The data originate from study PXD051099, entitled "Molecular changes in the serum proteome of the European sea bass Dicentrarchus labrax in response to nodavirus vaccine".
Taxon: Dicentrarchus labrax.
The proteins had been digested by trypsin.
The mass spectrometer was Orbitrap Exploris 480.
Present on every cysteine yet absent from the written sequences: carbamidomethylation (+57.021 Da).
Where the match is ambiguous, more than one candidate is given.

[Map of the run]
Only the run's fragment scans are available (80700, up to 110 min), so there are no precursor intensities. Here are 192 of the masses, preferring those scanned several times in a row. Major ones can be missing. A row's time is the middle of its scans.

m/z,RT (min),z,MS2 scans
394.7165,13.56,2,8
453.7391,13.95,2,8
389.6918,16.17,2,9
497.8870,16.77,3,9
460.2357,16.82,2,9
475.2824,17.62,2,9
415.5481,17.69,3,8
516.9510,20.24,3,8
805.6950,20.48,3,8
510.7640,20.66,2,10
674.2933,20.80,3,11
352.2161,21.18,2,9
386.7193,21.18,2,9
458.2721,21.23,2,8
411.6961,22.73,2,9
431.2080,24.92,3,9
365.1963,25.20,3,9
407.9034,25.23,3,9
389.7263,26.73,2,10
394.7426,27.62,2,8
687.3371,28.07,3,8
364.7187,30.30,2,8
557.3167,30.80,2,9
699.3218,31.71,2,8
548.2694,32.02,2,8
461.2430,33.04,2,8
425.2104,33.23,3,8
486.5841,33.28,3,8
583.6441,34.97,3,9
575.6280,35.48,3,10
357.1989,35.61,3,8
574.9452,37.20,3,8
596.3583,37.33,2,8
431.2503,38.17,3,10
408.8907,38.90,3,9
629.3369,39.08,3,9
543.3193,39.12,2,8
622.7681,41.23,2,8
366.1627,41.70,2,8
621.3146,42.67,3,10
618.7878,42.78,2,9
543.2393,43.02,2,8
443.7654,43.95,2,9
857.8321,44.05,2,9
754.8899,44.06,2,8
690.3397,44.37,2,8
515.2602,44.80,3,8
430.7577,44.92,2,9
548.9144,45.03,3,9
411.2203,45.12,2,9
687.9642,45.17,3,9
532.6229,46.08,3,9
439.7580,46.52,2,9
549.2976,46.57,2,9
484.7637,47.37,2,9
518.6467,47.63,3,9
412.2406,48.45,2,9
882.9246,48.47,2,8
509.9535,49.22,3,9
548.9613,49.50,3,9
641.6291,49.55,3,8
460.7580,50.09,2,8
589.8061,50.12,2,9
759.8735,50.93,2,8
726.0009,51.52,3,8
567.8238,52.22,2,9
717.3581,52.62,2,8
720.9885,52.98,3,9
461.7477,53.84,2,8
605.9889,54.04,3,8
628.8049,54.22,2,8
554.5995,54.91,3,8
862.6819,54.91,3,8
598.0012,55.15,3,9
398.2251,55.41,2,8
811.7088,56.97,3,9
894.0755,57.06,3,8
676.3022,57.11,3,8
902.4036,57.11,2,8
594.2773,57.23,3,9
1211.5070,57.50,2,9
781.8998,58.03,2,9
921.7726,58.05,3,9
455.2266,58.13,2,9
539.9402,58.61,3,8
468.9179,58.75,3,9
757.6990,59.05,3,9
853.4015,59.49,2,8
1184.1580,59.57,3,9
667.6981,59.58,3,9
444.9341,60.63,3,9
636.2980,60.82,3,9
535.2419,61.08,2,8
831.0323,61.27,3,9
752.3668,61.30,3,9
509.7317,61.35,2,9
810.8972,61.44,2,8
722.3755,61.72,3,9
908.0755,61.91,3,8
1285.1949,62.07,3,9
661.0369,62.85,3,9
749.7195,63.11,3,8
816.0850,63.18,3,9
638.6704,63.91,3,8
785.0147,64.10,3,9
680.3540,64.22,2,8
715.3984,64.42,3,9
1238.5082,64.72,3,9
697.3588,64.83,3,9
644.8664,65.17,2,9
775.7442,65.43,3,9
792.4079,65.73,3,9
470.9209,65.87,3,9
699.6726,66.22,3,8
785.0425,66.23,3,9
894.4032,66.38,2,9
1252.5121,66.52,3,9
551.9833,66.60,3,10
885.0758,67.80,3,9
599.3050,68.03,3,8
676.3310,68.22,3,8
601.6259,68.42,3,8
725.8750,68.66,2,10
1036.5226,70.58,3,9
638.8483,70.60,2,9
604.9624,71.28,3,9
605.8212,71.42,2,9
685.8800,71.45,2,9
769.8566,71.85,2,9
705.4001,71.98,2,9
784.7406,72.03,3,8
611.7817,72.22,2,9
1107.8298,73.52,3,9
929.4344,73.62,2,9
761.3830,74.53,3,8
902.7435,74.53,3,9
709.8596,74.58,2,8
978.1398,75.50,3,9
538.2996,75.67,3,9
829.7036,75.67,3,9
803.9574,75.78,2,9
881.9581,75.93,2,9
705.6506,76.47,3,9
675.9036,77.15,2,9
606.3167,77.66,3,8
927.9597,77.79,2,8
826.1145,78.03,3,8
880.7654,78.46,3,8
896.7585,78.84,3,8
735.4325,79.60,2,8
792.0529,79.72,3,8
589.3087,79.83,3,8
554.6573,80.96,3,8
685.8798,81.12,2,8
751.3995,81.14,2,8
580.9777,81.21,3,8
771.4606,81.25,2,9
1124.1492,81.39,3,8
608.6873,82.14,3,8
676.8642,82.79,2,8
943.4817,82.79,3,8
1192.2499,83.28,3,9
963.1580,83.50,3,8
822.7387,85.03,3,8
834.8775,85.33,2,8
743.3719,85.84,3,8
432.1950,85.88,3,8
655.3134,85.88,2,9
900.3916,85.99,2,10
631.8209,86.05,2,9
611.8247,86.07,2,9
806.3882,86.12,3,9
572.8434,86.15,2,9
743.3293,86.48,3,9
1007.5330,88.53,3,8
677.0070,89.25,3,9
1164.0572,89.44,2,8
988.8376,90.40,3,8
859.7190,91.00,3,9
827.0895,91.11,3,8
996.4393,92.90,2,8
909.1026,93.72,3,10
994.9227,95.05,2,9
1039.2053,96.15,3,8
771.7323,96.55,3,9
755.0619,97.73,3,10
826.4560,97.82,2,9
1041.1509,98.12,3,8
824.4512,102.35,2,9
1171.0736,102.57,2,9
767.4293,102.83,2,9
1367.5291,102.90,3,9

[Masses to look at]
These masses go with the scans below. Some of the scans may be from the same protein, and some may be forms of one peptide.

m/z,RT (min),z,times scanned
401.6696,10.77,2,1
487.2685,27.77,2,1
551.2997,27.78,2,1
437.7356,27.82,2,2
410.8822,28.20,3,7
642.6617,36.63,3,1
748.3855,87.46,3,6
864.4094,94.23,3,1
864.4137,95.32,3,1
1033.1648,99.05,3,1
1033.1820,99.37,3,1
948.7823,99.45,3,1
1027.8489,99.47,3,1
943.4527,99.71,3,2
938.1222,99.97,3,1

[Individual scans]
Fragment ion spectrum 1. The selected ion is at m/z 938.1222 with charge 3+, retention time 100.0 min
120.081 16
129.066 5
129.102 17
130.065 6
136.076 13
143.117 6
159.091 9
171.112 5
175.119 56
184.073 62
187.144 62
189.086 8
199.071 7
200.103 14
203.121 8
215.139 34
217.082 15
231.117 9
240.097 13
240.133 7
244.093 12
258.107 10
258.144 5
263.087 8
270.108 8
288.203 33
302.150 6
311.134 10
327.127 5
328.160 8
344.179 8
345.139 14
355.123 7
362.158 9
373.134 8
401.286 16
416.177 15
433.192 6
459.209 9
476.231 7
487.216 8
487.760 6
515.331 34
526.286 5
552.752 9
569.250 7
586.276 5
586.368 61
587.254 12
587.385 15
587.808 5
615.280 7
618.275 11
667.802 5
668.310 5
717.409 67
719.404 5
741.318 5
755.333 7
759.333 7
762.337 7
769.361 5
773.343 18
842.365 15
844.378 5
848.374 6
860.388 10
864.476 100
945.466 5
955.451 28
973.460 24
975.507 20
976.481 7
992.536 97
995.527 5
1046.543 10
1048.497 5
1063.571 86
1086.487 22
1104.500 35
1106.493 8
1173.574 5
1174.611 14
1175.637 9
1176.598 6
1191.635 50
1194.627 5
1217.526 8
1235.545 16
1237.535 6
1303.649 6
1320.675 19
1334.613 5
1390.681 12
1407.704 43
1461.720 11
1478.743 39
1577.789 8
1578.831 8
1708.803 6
Call: TLEDQWSIMMVASEQAQFMANLIR 99%
Peak identities:
y1	175.119
y2	288.203
y3	401.286
y4	515.331
y5	586.368
y6	717.409
y7	864.476
y8	992.536
y9	1063.571
y10	1191.635
y11	1320.675
y12	1407.704
y13	1478.743
b2	215.139
b3	344.179
b4	459.209
b6	773.343
b8	973.460
b9	1104.500
b10	1235.545
b11	1334.613
y8-17	975.507
y9-17	1046.543
y10-17	1174.611
y10-17(2+)	587.808
y11-17	1303.649
y12-17	1390.681
y13-17	1461.720
b6-18	755.333
b7-18	842.365
b8-18	955.451
b9-18	1086.487
b10-18	1217.526
a2	187.144
a8	945.466
internal VA-28	143.117
internal VA	171.112
internal SE-28	189.086
internal SE-18	199.071
internal QA	200.103
internal MV-28	203.121
internal SE	217.082
internal MV	231.117
internal EQ-18	240.097
internal VAS-18	240.133
internal DQ	244.093
internal EQ	258.107
internal VAS	258.144
internal MM	263.087
internal SEQ-18	327.127
internal QAQ	328.160
internal SEQ	345.139
internal EDQ-18	355.123
internal MMV	362.158
internal EDQ	373.134
internal ASEQ	416.177
internal MMVA	433.192
imm F	120.081
imm W	159.091

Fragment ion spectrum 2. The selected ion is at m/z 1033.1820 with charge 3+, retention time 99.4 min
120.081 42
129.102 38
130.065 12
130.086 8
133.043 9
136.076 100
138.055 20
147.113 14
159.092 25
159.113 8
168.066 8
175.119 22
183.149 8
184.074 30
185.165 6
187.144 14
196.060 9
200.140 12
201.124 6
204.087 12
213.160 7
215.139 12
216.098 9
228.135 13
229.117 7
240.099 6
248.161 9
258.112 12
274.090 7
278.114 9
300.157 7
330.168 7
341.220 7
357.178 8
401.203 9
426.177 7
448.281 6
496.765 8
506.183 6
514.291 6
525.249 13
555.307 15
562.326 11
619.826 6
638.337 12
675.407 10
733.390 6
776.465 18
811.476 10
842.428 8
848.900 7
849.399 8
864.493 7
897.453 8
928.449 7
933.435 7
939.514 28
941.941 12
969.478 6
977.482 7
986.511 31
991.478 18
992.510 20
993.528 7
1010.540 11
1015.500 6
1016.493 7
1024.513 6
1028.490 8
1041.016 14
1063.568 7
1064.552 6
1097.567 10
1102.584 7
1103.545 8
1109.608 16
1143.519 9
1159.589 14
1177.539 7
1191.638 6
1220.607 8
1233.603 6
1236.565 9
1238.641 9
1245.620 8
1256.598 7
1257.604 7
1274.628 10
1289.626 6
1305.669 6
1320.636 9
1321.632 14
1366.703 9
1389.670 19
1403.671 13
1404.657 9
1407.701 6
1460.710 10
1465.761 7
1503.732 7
Relative to scan 1, this peptide measures about 285.18 Da heavier. The peaks in common include scan 1's y1, y7, y9, y10 and y12. Moved by the same mass: scan 1's b9 to 1389.670 (b11 here).
Call: LRTLEDQWSIM[+15.9949]MVASEQAQFMANLIR 80% or LRTLEDQWSIMM[+15.9949]VASEQAQFMANLIR 10%
Same sequence; the site is what is uncertain.
Peak identities (top candidate):
y1	175.119
y7	864.493
y8(2+)	496.765
y9	1063.568
y10	1191.638
y12	1407.701
y16(2+)	928.449
y18(2+)	1028.490
b11	1389.670
b21(2+)	1256.598
y13-18	1460.710
b8-18	1024.513
imm F	120.081
imm W	159.092

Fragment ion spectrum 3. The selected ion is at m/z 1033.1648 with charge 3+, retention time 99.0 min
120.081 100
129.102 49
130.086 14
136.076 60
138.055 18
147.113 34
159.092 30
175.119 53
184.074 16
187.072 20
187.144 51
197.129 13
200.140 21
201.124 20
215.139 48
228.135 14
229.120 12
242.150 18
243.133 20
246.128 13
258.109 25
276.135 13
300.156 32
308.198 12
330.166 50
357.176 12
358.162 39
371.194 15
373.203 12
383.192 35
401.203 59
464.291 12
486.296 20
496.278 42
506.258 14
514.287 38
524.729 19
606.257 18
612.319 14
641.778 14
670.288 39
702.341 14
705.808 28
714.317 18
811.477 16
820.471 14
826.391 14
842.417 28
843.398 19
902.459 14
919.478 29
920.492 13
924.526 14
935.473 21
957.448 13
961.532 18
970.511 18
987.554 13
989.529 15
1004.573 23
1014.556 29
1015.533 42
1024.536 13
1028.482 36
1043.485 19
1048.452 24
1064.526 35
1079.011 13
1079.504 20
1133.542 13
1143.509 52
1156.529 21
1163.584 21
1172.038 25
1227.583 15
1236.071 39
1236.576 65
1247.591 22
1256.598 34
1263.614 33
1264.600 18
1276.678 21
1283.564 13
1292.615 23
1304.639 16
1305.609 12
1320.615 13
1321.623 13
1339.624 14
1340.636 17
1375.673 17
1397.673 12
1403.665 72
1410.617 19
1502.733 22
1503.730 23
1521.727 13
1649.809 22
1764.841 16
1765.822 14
Call: TLDALIGAGEAGTYDFVFIDADKFNYDR 99%
Peak identities:
y1	175.119
y5	714.317
y6	842.417
y7	957.448
y8	1028.482
y9	1143.509
y10	1256.598
y11	1403.665
y11(2+)	702.341
y12	1502.733
y13	1649.809
y14	1764.841
y17(2+)	1043.485
y18(2+)	1079.011
y20(2+)	1172.038
y22(2+)	1236.071
y23(2+)	1292.615
b2	215.139
b3	330.166
b4	401.203
b5	514.287
y24-17(2+)	1340.636
y25-18(2+)	1375.673
b2-18	197.129
b4-18	383.192
b5-18	496.278
a2	187.144
a5	486.296
internal DA	187.072
internal LD-28	201.124
internal LD	229.120
internal IGA	242.150
internal AGE	258.109
internal LDA	300.156
imm F	120.081
imm Y	136.076
y18(2+) 13C	1079.504
y22(2+) 13C	1236.576
y12 13C	1503.730

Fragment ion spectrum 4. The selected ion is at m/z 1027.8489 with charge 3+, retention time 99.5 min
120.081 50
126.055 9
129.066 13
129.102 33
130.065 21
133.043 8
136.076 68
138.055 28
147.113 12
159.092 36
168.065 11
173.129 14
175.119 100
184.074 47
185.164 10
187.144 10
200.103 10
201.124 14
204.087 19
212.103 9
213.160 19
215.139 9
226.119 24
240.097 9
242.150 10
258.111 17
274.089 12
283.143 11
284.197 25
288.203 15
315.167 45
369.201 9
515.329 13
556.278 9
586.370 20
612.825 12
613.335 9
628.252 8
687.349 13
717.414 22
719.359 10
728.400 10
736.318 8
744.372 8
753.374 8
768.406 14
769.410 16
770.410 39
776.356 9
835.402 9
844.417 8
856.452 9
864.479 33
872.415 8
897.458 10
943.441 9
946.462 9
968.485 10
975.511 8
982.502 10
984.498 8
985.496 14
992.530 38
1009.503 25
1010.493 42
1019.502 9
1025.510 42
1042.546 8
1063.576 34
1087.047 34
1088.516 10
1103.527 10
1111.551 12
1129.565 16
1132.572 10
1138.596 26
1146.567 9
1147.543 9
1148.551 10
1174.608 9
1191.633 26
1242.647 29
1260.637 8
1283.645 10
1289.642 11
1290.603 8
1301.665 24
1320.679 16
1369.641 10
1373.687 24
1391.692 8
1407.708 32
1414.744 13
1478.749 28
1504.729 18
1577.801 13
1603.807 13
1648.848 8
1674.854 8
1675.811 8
Against scan 1, the neutral mass is about 269.18 Da heavier. The peaks in common include scan 1's y6, y7, y8, y9, y10, y11, y12 and y13. Moved by the same mass: scan 1's b4 to 728.400 (b6 here), b6 to 1042.546 (b8 here), b8 to 1242.647 (b10 here), b9 to 1373.687 (b11 here), b10 to 1504.729 (b12 here).
Call: LRTLEDQWSIMMVASEQAQFMANLIR 99%
Peak identities:
y1	175.119
y2	288.203
y4	515.329
y5	586.370
y6	717.414
y7	864.479
y8	992.530
y9	1063.576
y10	1191.633
y11	1320.679
y12	1407.708
y13	1478.749
y14	1577.801
b6	728.400
b7	856.452
b8	1042.546
b9	1129.565
b10	1242.647
b11	1373.687
b11(2+)	687.349
b12	1504.729
b13	1603.807
b14	1674.854
y8-17	975.511
y10-17	1174.608
y17-17(2+)	968.485
y22-18(2+)	1290.603
b8-17	1025.510
b9-18	1111.551
b9-18(2+)	556.278
b10-18(2+)	612.825
internal SI-28	173.129
internal TL-28	187.144
internal QA	200.103
internal SI	201.124
internal TL	215.139
internal EQ-18	240.097
internal EQ	258.111
imm F	120.081
imm W	159.092

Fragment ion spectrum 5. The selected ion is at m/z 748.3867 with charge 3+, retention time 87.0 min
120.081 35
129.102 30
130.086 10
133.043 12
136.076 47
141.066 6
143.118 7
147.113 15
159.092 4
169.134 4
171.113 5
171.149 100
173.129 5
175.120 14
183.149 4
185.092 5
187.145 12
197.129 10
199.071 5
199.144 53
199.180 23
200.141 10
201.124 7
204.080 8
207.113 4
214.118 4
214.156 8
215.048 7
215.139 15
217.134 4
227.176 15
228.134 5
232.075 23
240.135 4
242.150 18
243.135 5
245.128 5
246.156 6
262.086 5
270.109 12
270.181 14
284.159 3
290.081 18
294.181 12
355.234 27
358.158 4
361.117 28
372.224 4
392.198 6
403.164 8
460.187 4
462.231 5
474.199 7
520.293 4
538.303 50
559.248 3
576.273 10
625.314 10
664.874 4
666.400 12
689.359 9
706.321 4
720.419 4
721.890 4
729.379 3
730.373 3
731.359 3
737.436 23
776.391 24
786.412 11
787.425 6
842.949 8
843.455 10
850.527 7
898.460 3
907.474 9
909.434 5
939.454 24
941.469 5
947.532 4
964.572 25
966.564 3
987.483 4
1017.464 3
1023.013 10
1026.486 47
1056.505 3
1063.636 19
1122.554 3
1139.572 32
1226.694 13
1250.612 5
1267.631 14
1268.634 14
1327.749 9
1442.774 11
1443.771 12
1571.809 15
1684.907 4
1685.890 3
Call: VVACEIEDTYVNIAKPFFK 99%
Peak identities:
y1	147.113
y2	294.181
y4	538.303
y5	666.400
y6	737.436
y7	850.527
y8	964.572
y9	1063.636
y10	1226.694
y11	1327.749
y12	1442.774
y12(2+)	721.890
y13	1571.809
y13(2+)	786.412
y14	1684.907
y14(2+)	842.949
y15(2+)	907.474
y16(2+)	987.483
y17(2+)	1023.013
b2	199.144
b3	270.181
b5	559.248
b9	1017.464
y1-18	129.102
y1-17	130.086
y4-18	520.293
y6-17	720.419
y8-17	947.532
y15-18(2+)	898.460
a2	171.149
internal VA-28	143.118
internal VA	171.113
internal AK	200.141
internal AC-28	204.080
internal VN	214.118
internal EI-28	215.139
internal PF-28	217.134
internal NI	228.134
internal AC	232.075
internal EI	243.135
internal PF	245.128
internal CE-28	262.086
internal CE	290.081
internal IED	358.158
internal ACE	361.117
internal PFF	392.198
internal CEI	403.164
internal VACE	460.187
imm F	120.081
imm C(cam)	133.043
imm Y	136.076
y14(2+) 13C	843.455
y12 13C	1443.771
Probably mixed in: ILQLSYSLNSEAR [z=2] - y1 175.120, b2 227.176, y2 246.156, b3 355.234, y4 462.231, y5 576.273, y6 689.359, y7 776.391, y8 939.454, y9 1026.486, y10 1139.572, y11 1267.631

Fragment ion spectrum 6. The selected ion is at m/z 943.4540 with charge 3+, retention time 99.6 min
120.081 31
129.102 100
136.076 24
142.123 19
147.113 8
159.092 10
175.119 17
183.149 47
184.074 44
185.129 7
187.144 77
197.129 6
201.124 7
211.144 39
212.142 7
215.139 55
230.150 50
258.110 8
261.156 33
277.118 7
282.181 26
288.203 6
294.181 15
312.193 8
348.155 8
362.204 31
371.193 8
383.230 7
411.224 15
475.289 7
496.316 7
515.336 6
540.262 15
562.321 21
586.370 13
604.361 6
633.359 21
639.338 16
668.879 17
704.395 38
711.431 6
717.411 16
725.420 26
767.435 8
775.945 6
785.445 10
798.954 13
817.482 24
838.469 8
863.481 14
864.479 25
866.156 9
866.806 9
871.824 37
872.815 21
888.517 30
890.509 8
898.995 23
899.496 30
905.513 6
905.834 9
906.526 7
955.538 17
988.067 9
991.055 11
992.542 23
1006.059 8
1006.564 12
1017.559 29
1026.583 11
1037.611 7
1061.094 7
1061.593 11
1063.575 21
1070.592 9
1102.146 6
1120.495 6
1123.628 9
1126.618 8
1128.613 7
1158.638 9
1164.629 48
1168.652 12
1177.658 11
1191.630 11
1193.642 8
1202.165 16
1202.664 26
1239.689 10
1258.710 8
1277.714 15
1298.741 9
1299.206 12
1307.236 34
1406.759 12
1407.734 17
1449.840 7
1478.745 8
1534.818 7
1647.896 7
Compared with scan 1, this peptide measures about 16.00 Da heavier. The peaks in common include scan 1's y4, y5, y6, y7, y8, y9, y10 and y13. Moved by the same mass: that scan's b9 to 1120.495.
Call: TLEDQWSIM[+15.9949]MVASEQAQFMANLIR 90% or TLEDQWSIMM[+15.9949]VASEQAQFMANLIR 10%
Same sequence; the site is what is uncertain.
Peak identities (top candidate):
y1	175.119
y2	288.203
y4	515.336
y5	586.370
y6	717.411
y7	864.479
y8	992.542
y9	1063.575
y10	1191.630
y13	1478.745
b2	215.139
b9	1120.495
b2-18	197.129
a2	187.144
imm F	120.081
imm W	159.092

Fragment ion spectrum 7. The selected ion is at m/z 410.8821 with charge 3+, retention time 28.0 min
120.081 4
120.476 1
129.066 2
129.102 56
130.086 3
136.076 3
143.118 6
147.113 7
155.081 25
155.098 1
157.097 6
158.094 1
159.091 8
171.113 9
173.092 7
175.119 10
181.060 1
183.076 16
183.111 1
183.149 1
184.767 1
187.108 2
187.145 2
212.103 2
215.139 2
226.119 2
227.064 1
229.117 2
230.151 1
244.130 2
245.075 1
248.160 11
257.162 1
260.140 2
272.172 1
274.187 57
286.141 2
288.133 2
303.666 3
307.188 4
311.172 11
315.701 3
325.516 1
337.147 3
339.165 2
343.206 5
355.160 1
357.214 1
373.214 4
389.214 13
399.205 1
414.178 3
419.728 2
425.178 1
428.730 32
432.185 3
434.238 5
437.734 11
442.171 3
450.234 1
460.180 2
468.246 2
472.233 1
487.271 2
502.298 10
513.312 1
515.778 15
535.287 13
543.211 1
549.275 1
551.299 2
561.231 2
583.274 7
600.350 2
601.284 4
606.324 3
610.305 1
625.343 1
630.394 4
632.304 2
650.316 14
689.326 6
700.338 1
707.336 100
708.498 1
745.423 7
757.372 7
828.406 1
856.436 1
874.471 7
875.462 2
Call: EAGVEDKIDVR 99%
Peak identities:
y1	175.119
y2	274.187
y3	389.214
y4	502.298
y5	630.394
y5(2+)	315.701
y6	745.423
y6(2+)	373.214
y7	874.471
y7(2+)	437.734
y8(2+)	487.271
y9(2+)	515.778
y10(2+)	551.299
y1-17	158.094
y2-17	257.162
y5-17(2+)	307.188
y7-18(2+)	428.730
b2-18	183.076
b4-18	339.165
a2	173.092
internal DKI	357.214
Probably mixed in: IGDTWTK [z=2] - y1 147.113, b2 171.113, y2 248.160, b3 286.141, y3 434.238, y4 535.287, y5 650.316, y6 707.336

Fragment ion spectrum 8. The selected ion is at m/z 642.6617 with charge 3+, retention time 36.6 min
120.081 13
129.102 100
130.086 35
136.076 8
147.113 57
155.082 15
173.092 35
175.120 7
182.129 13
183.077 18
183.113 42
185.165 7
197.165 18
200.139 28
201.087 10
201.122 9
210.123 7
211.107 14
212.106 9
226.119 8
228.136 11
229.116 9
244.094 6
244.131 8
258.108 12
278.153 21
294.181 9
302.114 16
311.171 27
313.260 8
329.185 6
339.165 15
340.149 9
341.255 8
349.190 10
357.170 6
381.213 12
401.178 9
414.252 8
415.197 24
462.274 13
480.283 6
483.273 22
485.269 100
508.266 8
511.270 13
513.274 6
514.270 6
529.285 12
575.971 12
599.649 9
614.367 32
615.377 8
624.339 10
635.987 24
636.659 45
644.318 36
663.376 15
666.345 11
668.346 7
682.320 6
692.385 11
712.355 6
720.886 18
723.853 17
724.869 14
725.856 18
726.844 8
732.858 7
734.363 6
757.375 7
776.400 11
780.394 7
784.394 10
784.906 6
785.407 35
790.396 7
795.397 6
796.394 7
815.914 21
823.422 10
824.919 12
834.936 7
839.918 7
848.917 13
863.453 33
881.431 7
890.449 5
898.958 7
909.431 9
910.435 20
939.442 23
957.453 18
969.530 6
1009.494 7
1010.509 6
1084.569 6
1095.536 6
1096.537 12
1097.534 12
Relative to scan 7, this peptide measures about 695.34 Da heavier. Moved by the same mass, divided by the ion's charge: scan 7's y2 to 969.530 (y8 here), y5(2+) to 663.376 (y11(2+) here), y6(2+) to 720.886 (y12(2+) here), y7(2+) to 785.407 (y13(2+) here), y8(2+) to 834.936 (y14(2+) here).
Call: EAGVEDKIDVRHDIAMK 99%
Peak identities:
y1	147.113
y2	278.153
y3	349.190
y4	462.274
y8	969.530
y8(2+)	485.269
y11(2+)	663.376
y12(2+)	720.886
y13(2+)	785.407
y14(2+)	834.936
y15(2+)	863.453
y15(3+)	575.971
y16(3+)	599.649
b2	201.087
b3	258.108
b9	957.453
b13(2+)	732.858
b15(2+)	824.919
y1-18	129.102
y1-17	130.086
y13-18(2+)	776.400
b2-18	183.077
b4-18	339.165
b9-18	939.442
b12-18(2+)	666.345
b13-18(2+)	723.853
b14-18(2+)	780.394
b15-18(2+)	815.914
b16-18(2+)	881.431
a2	173.092
parent-18(3+)	636.659
internal DK	244.131
internal DVRH	508.266
Probably mixed in: QVEVQDKSVNEGEVSFK [z=3] - b2 228.136, y2 294.181, y3 381.213, y4 480.283, y8 909.431, y10 1095.536

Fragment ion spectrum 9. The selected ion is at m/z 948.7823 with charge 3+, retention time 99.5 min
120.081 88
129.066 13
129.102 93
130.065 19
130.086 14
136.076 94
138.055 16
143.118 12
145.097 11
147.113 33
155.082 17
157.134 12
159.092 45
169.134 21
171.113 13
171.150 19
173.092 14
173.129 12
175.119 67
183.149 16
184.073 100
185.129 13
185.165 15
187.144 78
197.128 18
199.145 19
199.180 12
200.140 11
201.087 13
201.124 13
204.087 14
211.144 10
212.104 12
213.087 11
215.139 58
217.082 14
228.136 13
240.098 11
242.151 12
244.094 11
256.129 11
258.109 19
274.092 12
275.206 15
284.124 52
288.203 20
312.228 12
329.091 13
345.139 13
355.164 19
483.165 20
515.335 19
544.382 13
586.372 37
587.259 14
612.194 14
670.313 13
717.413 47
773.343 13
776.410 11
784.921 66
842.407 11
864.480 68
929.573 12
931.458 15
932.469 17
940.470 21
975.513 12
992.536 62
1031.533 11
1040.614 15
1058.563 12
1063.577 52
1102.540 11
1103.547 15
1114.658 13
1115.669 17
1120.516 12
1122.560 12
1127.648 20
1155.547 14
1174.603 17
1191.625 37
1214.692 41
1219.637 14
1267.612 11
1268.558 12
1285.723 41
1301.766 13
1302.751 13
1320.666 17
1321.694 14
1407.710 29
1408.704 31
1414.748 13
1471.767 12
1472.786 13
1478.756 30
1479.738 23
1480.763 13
Against scan 6, this peptide measures about 15.98 Da heavier. Recurring here: that scan's y4, y5, y6, y7, y8, y9, y10 and y13.
Call: TLEDQWSIM[+15.9949]M[+15.9949]VASEQAQFMANLIR 99%
Peak identities:
y1	175.119
y2	288.203
y4	515.335
y5	586.372
y6	717.413
y7	864.480
y8	992.536
y9	1063.577
y10	1191.625
y11	1320.666
y12	1407.710
y13	1478.756
b2	215.139
b5	587.259
b6	773.343
b9	1120.516
y8-17	975.513
y10-17	1174.603
b2-18	197.128
a2	187.144
internal SEQ	345.139
imm F	120.081
imm W	159.092
y12 13C	1408.704

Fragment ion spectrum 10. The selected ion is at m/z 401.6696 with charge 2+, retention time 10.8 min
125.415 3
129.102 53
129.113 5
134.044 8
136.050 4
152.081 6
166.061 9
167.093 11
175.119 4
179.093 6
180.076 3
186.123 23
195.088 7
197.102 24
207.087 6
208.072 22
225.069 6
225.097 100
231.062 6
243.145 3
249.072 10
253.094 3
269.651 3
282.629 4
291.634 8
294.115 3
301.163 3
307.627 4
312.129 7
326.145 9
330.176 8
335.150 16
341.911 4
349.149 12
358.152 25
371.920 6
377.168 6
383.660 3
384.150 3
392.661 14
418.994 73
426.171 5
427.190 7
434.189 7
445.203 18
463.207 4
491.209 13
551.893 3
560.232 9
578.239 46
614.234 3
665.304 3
Call: SHSGGKDD 99%
Peak identities:
y1	134.044
y2	249.072
y3	377.168
y4	434.189
y5	491.209
y6	578.239
y7(2+)	358.152
b2	225.097
b3	312.129
b5	426.171
b7(2+)	335.150
y2-18	231.062
y6-18	560.232
y7-18(2+)	349.149
b2-18	207.087
b3-18	294.115
b7-18(2+)	326.145
a2	197.102
parent-18(2+)	392.661
internal GK	186.123
internal GGK	243.145
internal SGGK	330.176

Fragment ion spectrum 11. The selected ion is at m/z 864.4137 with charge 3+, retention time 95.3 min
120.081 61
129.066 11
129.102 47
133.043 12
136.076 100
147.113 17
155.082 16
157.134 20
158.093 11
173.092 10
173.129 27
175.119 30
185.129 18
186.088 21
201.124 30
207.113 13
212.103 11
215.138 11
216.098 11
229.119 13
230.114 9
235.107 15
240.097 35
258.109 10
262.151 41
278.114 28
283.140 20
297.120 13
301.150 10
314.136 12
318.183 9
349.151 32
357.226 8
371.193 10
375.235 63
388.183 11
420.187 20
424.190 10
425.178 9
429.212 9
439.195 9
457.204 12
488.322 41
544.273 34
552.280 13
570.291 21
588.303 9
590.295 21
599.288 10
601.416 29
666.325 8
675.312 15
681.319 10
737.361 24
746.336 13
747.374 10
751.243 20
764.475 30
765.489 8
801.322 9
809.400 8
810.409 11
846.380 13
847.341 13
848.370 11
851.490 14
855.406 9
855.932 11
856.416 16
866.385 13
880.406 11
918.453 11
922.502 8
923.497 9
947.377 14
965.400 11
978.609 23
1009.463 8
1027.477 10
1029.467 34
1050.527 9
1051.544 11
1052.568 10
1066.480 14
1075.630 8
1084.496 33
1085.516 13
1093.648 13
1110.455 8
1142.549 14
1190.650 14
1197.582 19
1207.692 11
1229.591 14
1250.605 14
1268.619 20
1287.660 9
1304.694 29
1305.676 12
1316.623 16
Call: AIEIGMYTGYNTLSM[+15.9949]ALAMPENGK 80% or AIEIGM[+15.9949]YTGYNTLSMALAMPENGK 5%
Same sequence; the site is what is uncertain.
Peak identities (top candidate):
y1	147.113
y5	544.273
y6	675.312
b2	185.129
y1-18	129.102
y3-17	301.150
y4-18	429.212
y13-17(2+)	681.319
a2	157.134
imm Y	136.076

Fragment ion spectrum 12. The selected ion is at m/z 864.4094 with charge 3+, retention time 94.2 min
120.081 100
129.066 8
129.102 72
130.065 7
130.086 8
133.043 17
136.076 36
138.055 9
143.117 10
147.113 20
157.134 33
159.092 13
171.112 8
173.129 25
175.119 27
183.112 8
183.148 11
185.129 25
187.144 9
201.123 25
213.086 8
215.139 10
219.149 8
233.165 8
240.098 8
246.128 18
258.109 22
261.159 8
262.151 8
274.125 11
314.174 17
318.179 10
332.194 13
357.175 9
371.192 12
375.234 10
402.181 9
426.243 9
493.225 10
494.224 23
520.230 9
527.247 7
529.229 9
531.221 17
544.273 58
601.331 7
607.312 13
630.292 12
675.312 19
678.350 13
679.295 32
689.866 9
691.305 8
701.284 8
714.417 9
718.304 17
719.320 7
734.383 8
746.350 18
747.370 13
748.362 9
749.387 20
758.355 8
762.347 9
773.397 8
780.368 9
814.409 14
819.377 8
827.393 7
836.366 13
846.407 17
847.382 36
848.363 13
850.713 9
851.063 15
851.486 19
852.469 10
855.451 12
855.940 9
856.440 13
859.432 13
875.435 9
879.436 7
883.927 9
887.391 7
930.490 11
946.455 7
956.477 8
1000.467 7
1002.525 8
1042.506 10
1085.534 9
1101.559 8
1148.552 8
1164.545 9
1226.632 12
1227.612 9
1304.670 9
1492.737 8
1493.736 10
Call: AIEIGMYTGYNTLSM[+15.9949]ALAMPENGK 95%
Peak identities:
y1	147.113
y3	318.179
y5	544.273
y6	675.312
y7	746.350
y8	859.432
y9	930.490
y11	1164.545
y14	1492.737
b2	185.129
b3	314.174
b8	879.436
y1-18	129.102
y1-17	130.086
y5-17	527.247
y15-18(2+)	819.377
a2	157.134
imm Y	136.076
y14 13C	1493.736

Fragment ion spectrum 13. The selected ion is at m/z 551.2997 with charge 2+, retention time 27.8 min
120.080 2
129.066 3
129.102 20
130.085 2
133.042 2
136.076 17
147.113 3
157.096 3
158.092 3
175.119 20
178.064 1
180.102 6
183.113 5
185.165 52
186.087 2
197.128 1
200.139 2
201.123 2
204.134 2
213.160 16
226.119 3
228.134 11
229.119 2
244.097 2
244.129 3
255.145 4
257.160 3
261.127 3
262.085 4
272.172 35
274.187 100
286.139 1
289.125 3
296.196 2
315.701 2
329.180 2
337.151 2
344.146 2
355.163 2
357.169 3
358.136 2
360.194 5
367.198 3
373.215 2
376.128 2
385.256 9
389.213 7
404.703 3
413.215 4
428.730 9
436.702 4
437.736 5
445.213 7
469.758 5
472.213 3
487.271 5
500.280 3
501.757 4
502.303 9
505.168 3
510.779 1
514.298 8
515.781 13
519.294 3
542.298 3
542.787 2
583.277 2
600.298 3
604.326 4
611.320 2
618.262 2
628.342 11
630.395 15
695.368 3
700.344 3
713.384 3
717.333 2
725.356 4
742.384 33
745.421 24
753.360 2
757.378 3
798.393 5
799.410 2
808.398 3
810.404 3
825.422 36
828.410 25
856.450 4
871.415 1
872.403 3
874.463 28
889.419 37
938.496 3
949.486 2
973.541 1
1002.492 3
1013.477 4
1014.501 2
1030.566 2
Relative to scan 7, the neutral mass is about 129.04 Da lighter. Recurring here: scan 7's y5, y5(2+), y6, y6(2+), y7, y7(2+), y8(2+) and y9(2+).
Call: AGVEDKIDVR 99%
Peak identities:
y1	175.119
y2	274.187
y3	389.213
y4	502.303
y5	630.395
y5(2+)	315.701
y6	745.421
y6(2+)	373.215
y7	874.463
y7(2+)	437.736
y8	973.541
y8(2+)	487.271
y9(2+)	515.781
b2	129.066
b3	228.134
b6	600.298
b7	713.384
b8	828.410
y1-17	158.092
y2-17	257.160
y7-18	856.450
y7-18(2+)	428.730
b6-17	583.277
b7-18	695.368
b8-18	810.404
a3	200.139
parent-18(2+)	542.298
parent-17(2+)	542.787
internal GV-28	129.102
internal GV	157.096
internal VE-28	201.123
internal VE	229.119
internal DK	244.129
internal GVE	286.139
internal VED	344.146

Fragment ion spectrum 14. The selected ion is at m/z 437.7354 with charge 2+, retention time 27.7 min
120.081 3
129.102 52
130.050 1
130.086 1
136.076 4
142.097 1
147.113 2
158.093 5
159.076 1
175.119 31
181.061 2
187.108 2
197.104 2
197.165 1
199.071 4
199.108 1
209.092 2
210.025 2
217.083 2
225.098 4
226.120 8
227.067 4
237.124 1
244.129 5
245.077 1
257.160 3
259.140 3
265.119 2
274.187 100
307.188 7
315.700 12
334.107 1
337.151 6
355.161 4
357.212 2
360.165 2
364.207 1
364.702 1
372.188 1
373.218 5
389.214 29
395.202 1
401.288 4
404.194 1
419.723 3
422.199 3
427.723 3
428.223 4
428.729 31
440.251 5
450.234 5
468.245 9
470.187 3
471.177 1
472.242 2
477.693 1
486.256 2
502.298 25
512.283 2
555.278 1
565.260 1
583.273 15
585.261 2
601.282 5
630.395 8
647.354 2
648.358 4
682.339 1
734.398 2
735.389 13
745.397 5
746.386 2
Compared with scan 13, this peptide measures about 227.13 Da lighter. The peaks in common include scan 13's y1, y2, y3, y4, y5, y5(2+) and y6(2+). Shifted by that mass: that scan's b7 to 486.256 (b4 here), b8 to 601.282 (b5 here).
Call: EDKIDVR 99%
Peak identities:
y1	175.119
y2	274.187
y3	389.214
y4	502.298
y5	630.395
y5(2+)	315.700
y6(2+)	373.218
b2	245.077
b4	486.256
b5	601.282
y1-17	158.093
y2-17	257.160
y3-17	372.188
y5-17(2+)	307.188
y6-18(2+)	364.207
y6-17(2+)	364.702
b2-18	227.067
b3-18	355.161
b4-18	468.245
b5-18	583.273
b6-18	682.339
a2	217.083
parent-18(2+)	428.729
internal DK	244.129
internal DKI	357.212
internal DKID	472.242

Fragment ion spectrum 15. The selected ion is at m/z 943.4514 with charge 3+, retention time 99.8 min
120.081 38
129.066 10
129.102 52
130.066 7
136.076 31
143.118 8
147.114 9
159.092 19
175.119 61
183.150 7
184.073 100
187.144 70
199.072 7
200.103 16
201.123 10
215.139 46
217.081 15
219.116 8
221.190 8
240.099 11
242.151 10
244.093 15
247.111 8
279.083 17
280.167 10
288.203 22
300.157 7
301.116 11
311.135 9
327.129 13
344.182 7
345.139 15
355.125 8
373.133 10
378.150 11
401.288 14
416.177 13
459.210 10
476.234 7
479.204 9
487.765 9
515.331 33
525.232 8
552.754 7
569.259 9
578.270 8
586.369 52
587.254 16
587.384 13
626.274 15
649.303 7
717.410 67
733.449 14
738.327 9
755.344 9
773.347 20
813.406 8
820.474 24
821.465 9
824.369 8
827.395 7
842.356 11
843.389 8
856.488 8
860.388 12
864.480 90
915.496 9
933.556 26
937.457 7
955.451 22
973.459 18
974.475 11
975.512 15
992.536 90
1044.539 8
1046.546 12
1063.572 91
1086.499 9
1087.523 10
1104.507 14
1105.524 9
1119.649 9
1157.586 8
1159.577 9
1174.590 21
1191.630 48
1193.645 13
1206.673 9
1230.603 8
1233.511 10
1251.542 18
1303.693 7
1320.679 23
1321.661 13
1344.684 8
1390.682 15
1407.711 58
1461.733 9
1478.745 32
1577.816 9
Same precursor as scan 6 and at about the same time. A modification may sit on another residue here, which would move the fragments between the two sites. Shared peaks include scan 6's y4, y5, y6, y7, y8, y9, y10 and y13.
Call: TLEDQWSIMM[+15.9949]VASEQAQFMANLIR 99%
Peak identities:
y1	175.119
y2	288.203
y3	401.288
y4	515.331
y5	586.369
y6	717.410
y7	864.480
y8	992.536
y9	1063.572
y10	1191.630
y11	1320.679
y12	1407.711
y13	1478.745
y14	1577.816
b2	215.139
b3	344.182
b4	459.210
b6	773.347
b7	860.388
b8	973.459
b9	1104.507
b10	1251.542
y8-17	975.512
y9-17	1046.546
y12-17	1390.682
b5-18	569.259
b6-18	755.344
b8-18	955.451
b9-18	1086.499
a2	187.144
parent-18(3+)	937.457
internal SE-18	199.072
internal QA	200.103
internal SI	201.123
internal SE	217.081
internal M[+15.9949]V-28	219.116
internal DQ	244.093
internal M[+15.9949]V	247.111
internal MM[+15.9949]	279.083
internal SEQ-18	327.129
internal SEQ	345.139
internal EDQ-18	355.125
internal EDQ	373.133
internal MM[+15.9949]V	378.150
internal ASEQ	416.177
internal SIMM[+15.9949]	479.204
imm F	120.081
imm W	159.092

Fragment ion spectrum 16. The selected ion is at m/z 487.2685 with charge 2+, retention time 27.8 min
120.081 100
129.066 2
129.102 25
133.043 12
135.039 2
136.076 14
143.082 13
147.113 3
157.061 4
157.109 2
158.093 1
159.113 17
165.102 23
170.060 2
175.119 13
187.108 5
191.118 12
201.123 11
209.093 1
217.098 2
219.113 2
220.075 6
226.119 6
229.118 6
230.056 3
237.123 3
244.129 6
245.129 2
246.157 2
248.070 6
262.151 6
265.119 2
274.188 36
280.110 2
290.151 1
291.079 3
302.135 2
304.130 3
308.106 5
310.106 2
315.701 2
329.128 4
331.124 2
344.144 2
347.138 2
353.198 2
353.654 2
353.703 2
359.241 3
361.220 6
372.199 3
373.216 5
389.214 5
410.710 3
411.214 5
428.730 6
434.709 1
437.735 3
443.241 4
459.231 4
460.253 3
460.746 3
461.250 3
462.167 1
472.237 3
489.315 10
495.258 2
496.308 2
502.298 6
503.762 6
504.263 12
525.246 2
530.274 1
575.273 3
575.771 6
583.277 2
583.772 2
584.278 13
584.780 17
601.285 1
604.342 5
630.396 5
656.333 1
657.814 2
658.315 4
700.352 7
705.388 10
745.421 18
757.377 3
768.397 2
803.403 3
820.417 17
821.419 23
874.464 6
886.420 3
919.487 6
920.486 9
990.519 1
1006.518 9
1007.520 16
Compared with scan 14, this peptide measures about 99.07 Da heavier. Recurring here: scan 14's y1, y2, y3, y4, y5, y5(2+) and y6(2+). Shifted by that mass: that scan's b2 to 344.144 (b3 here), b5 to 700.352 (b6 here).
Call: VEDKIDVR 99%
Peak identities:
y1	175.119
y2	274.188
y3	389.214
y4	502.298
y5	630.396
y5(2+)	315.701
y6	745.421
y6(2+)	373.216
y7	874.464
y7(2+)	437.735
b2	229.118
b3	344.144
b4	472.237
b6	700.352
y1-18	157.109
y1-17	158.093
y7-18(2+)	428.730
a2	201.123

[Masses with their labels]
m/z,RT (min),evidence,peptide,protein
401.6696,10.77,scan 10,SHSGGKDD,comtd1
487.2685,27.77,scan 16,VEDKIDVR,comtd1
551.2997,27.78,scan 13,AGVEDKIDVR,comtd1
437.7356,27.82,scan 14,EDKIDVR,comtd1
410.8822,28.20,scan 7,EAGVEDKIDVR,comtd1
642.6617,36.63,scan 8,EAGVEDKIDVRHDIAMK,comtd1
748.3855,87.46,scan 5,VVACEIEDTYVNIAKPFFK,comtd1
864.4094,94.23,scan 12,AIEIGMYTGYNTLSM[+15.9949]ALAMPENGK,comtd1
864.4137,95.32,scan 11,AIEIGMYTGYNTLSM[+15.9949]ALAMPENGK (site uncertain),comtd1
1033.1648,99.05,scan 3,TLDALIGAGEAGTYDFVFIDADKFNYDR,comtd1
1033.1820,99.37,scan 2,LRTLEDQWSIM[+15.9949]MVASEQAQFMANLIR (site uncertain),comtd1
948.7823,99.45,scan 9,TLEDQWSIM[+15.9949]M[+15.9949]VASEQAQFMANLIR,comtd1
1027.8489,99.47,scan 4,LRTLEDQWSIMMVASEQAQFMANLIR,comtd1
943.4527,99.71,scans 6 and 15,TLEDQWSIMM[+15.9949]VASEQAQFMANLIR,comtd1
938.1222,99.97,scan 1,TLEDQWSIMMVASEQAQFMANLIR,comtd1

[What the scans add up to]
- Scans 1, 2, 3, 4, 5, 6, 7, 8, 9, 10, 11, 12, 13, 14, 15 and 16: 11 peptides of Catechol-O-methyltransferase domain containing 1 (comtd1, A0A8C4GUG2). These scans cover residues 28-35, 57-82 and 89-176 of its 245 residues.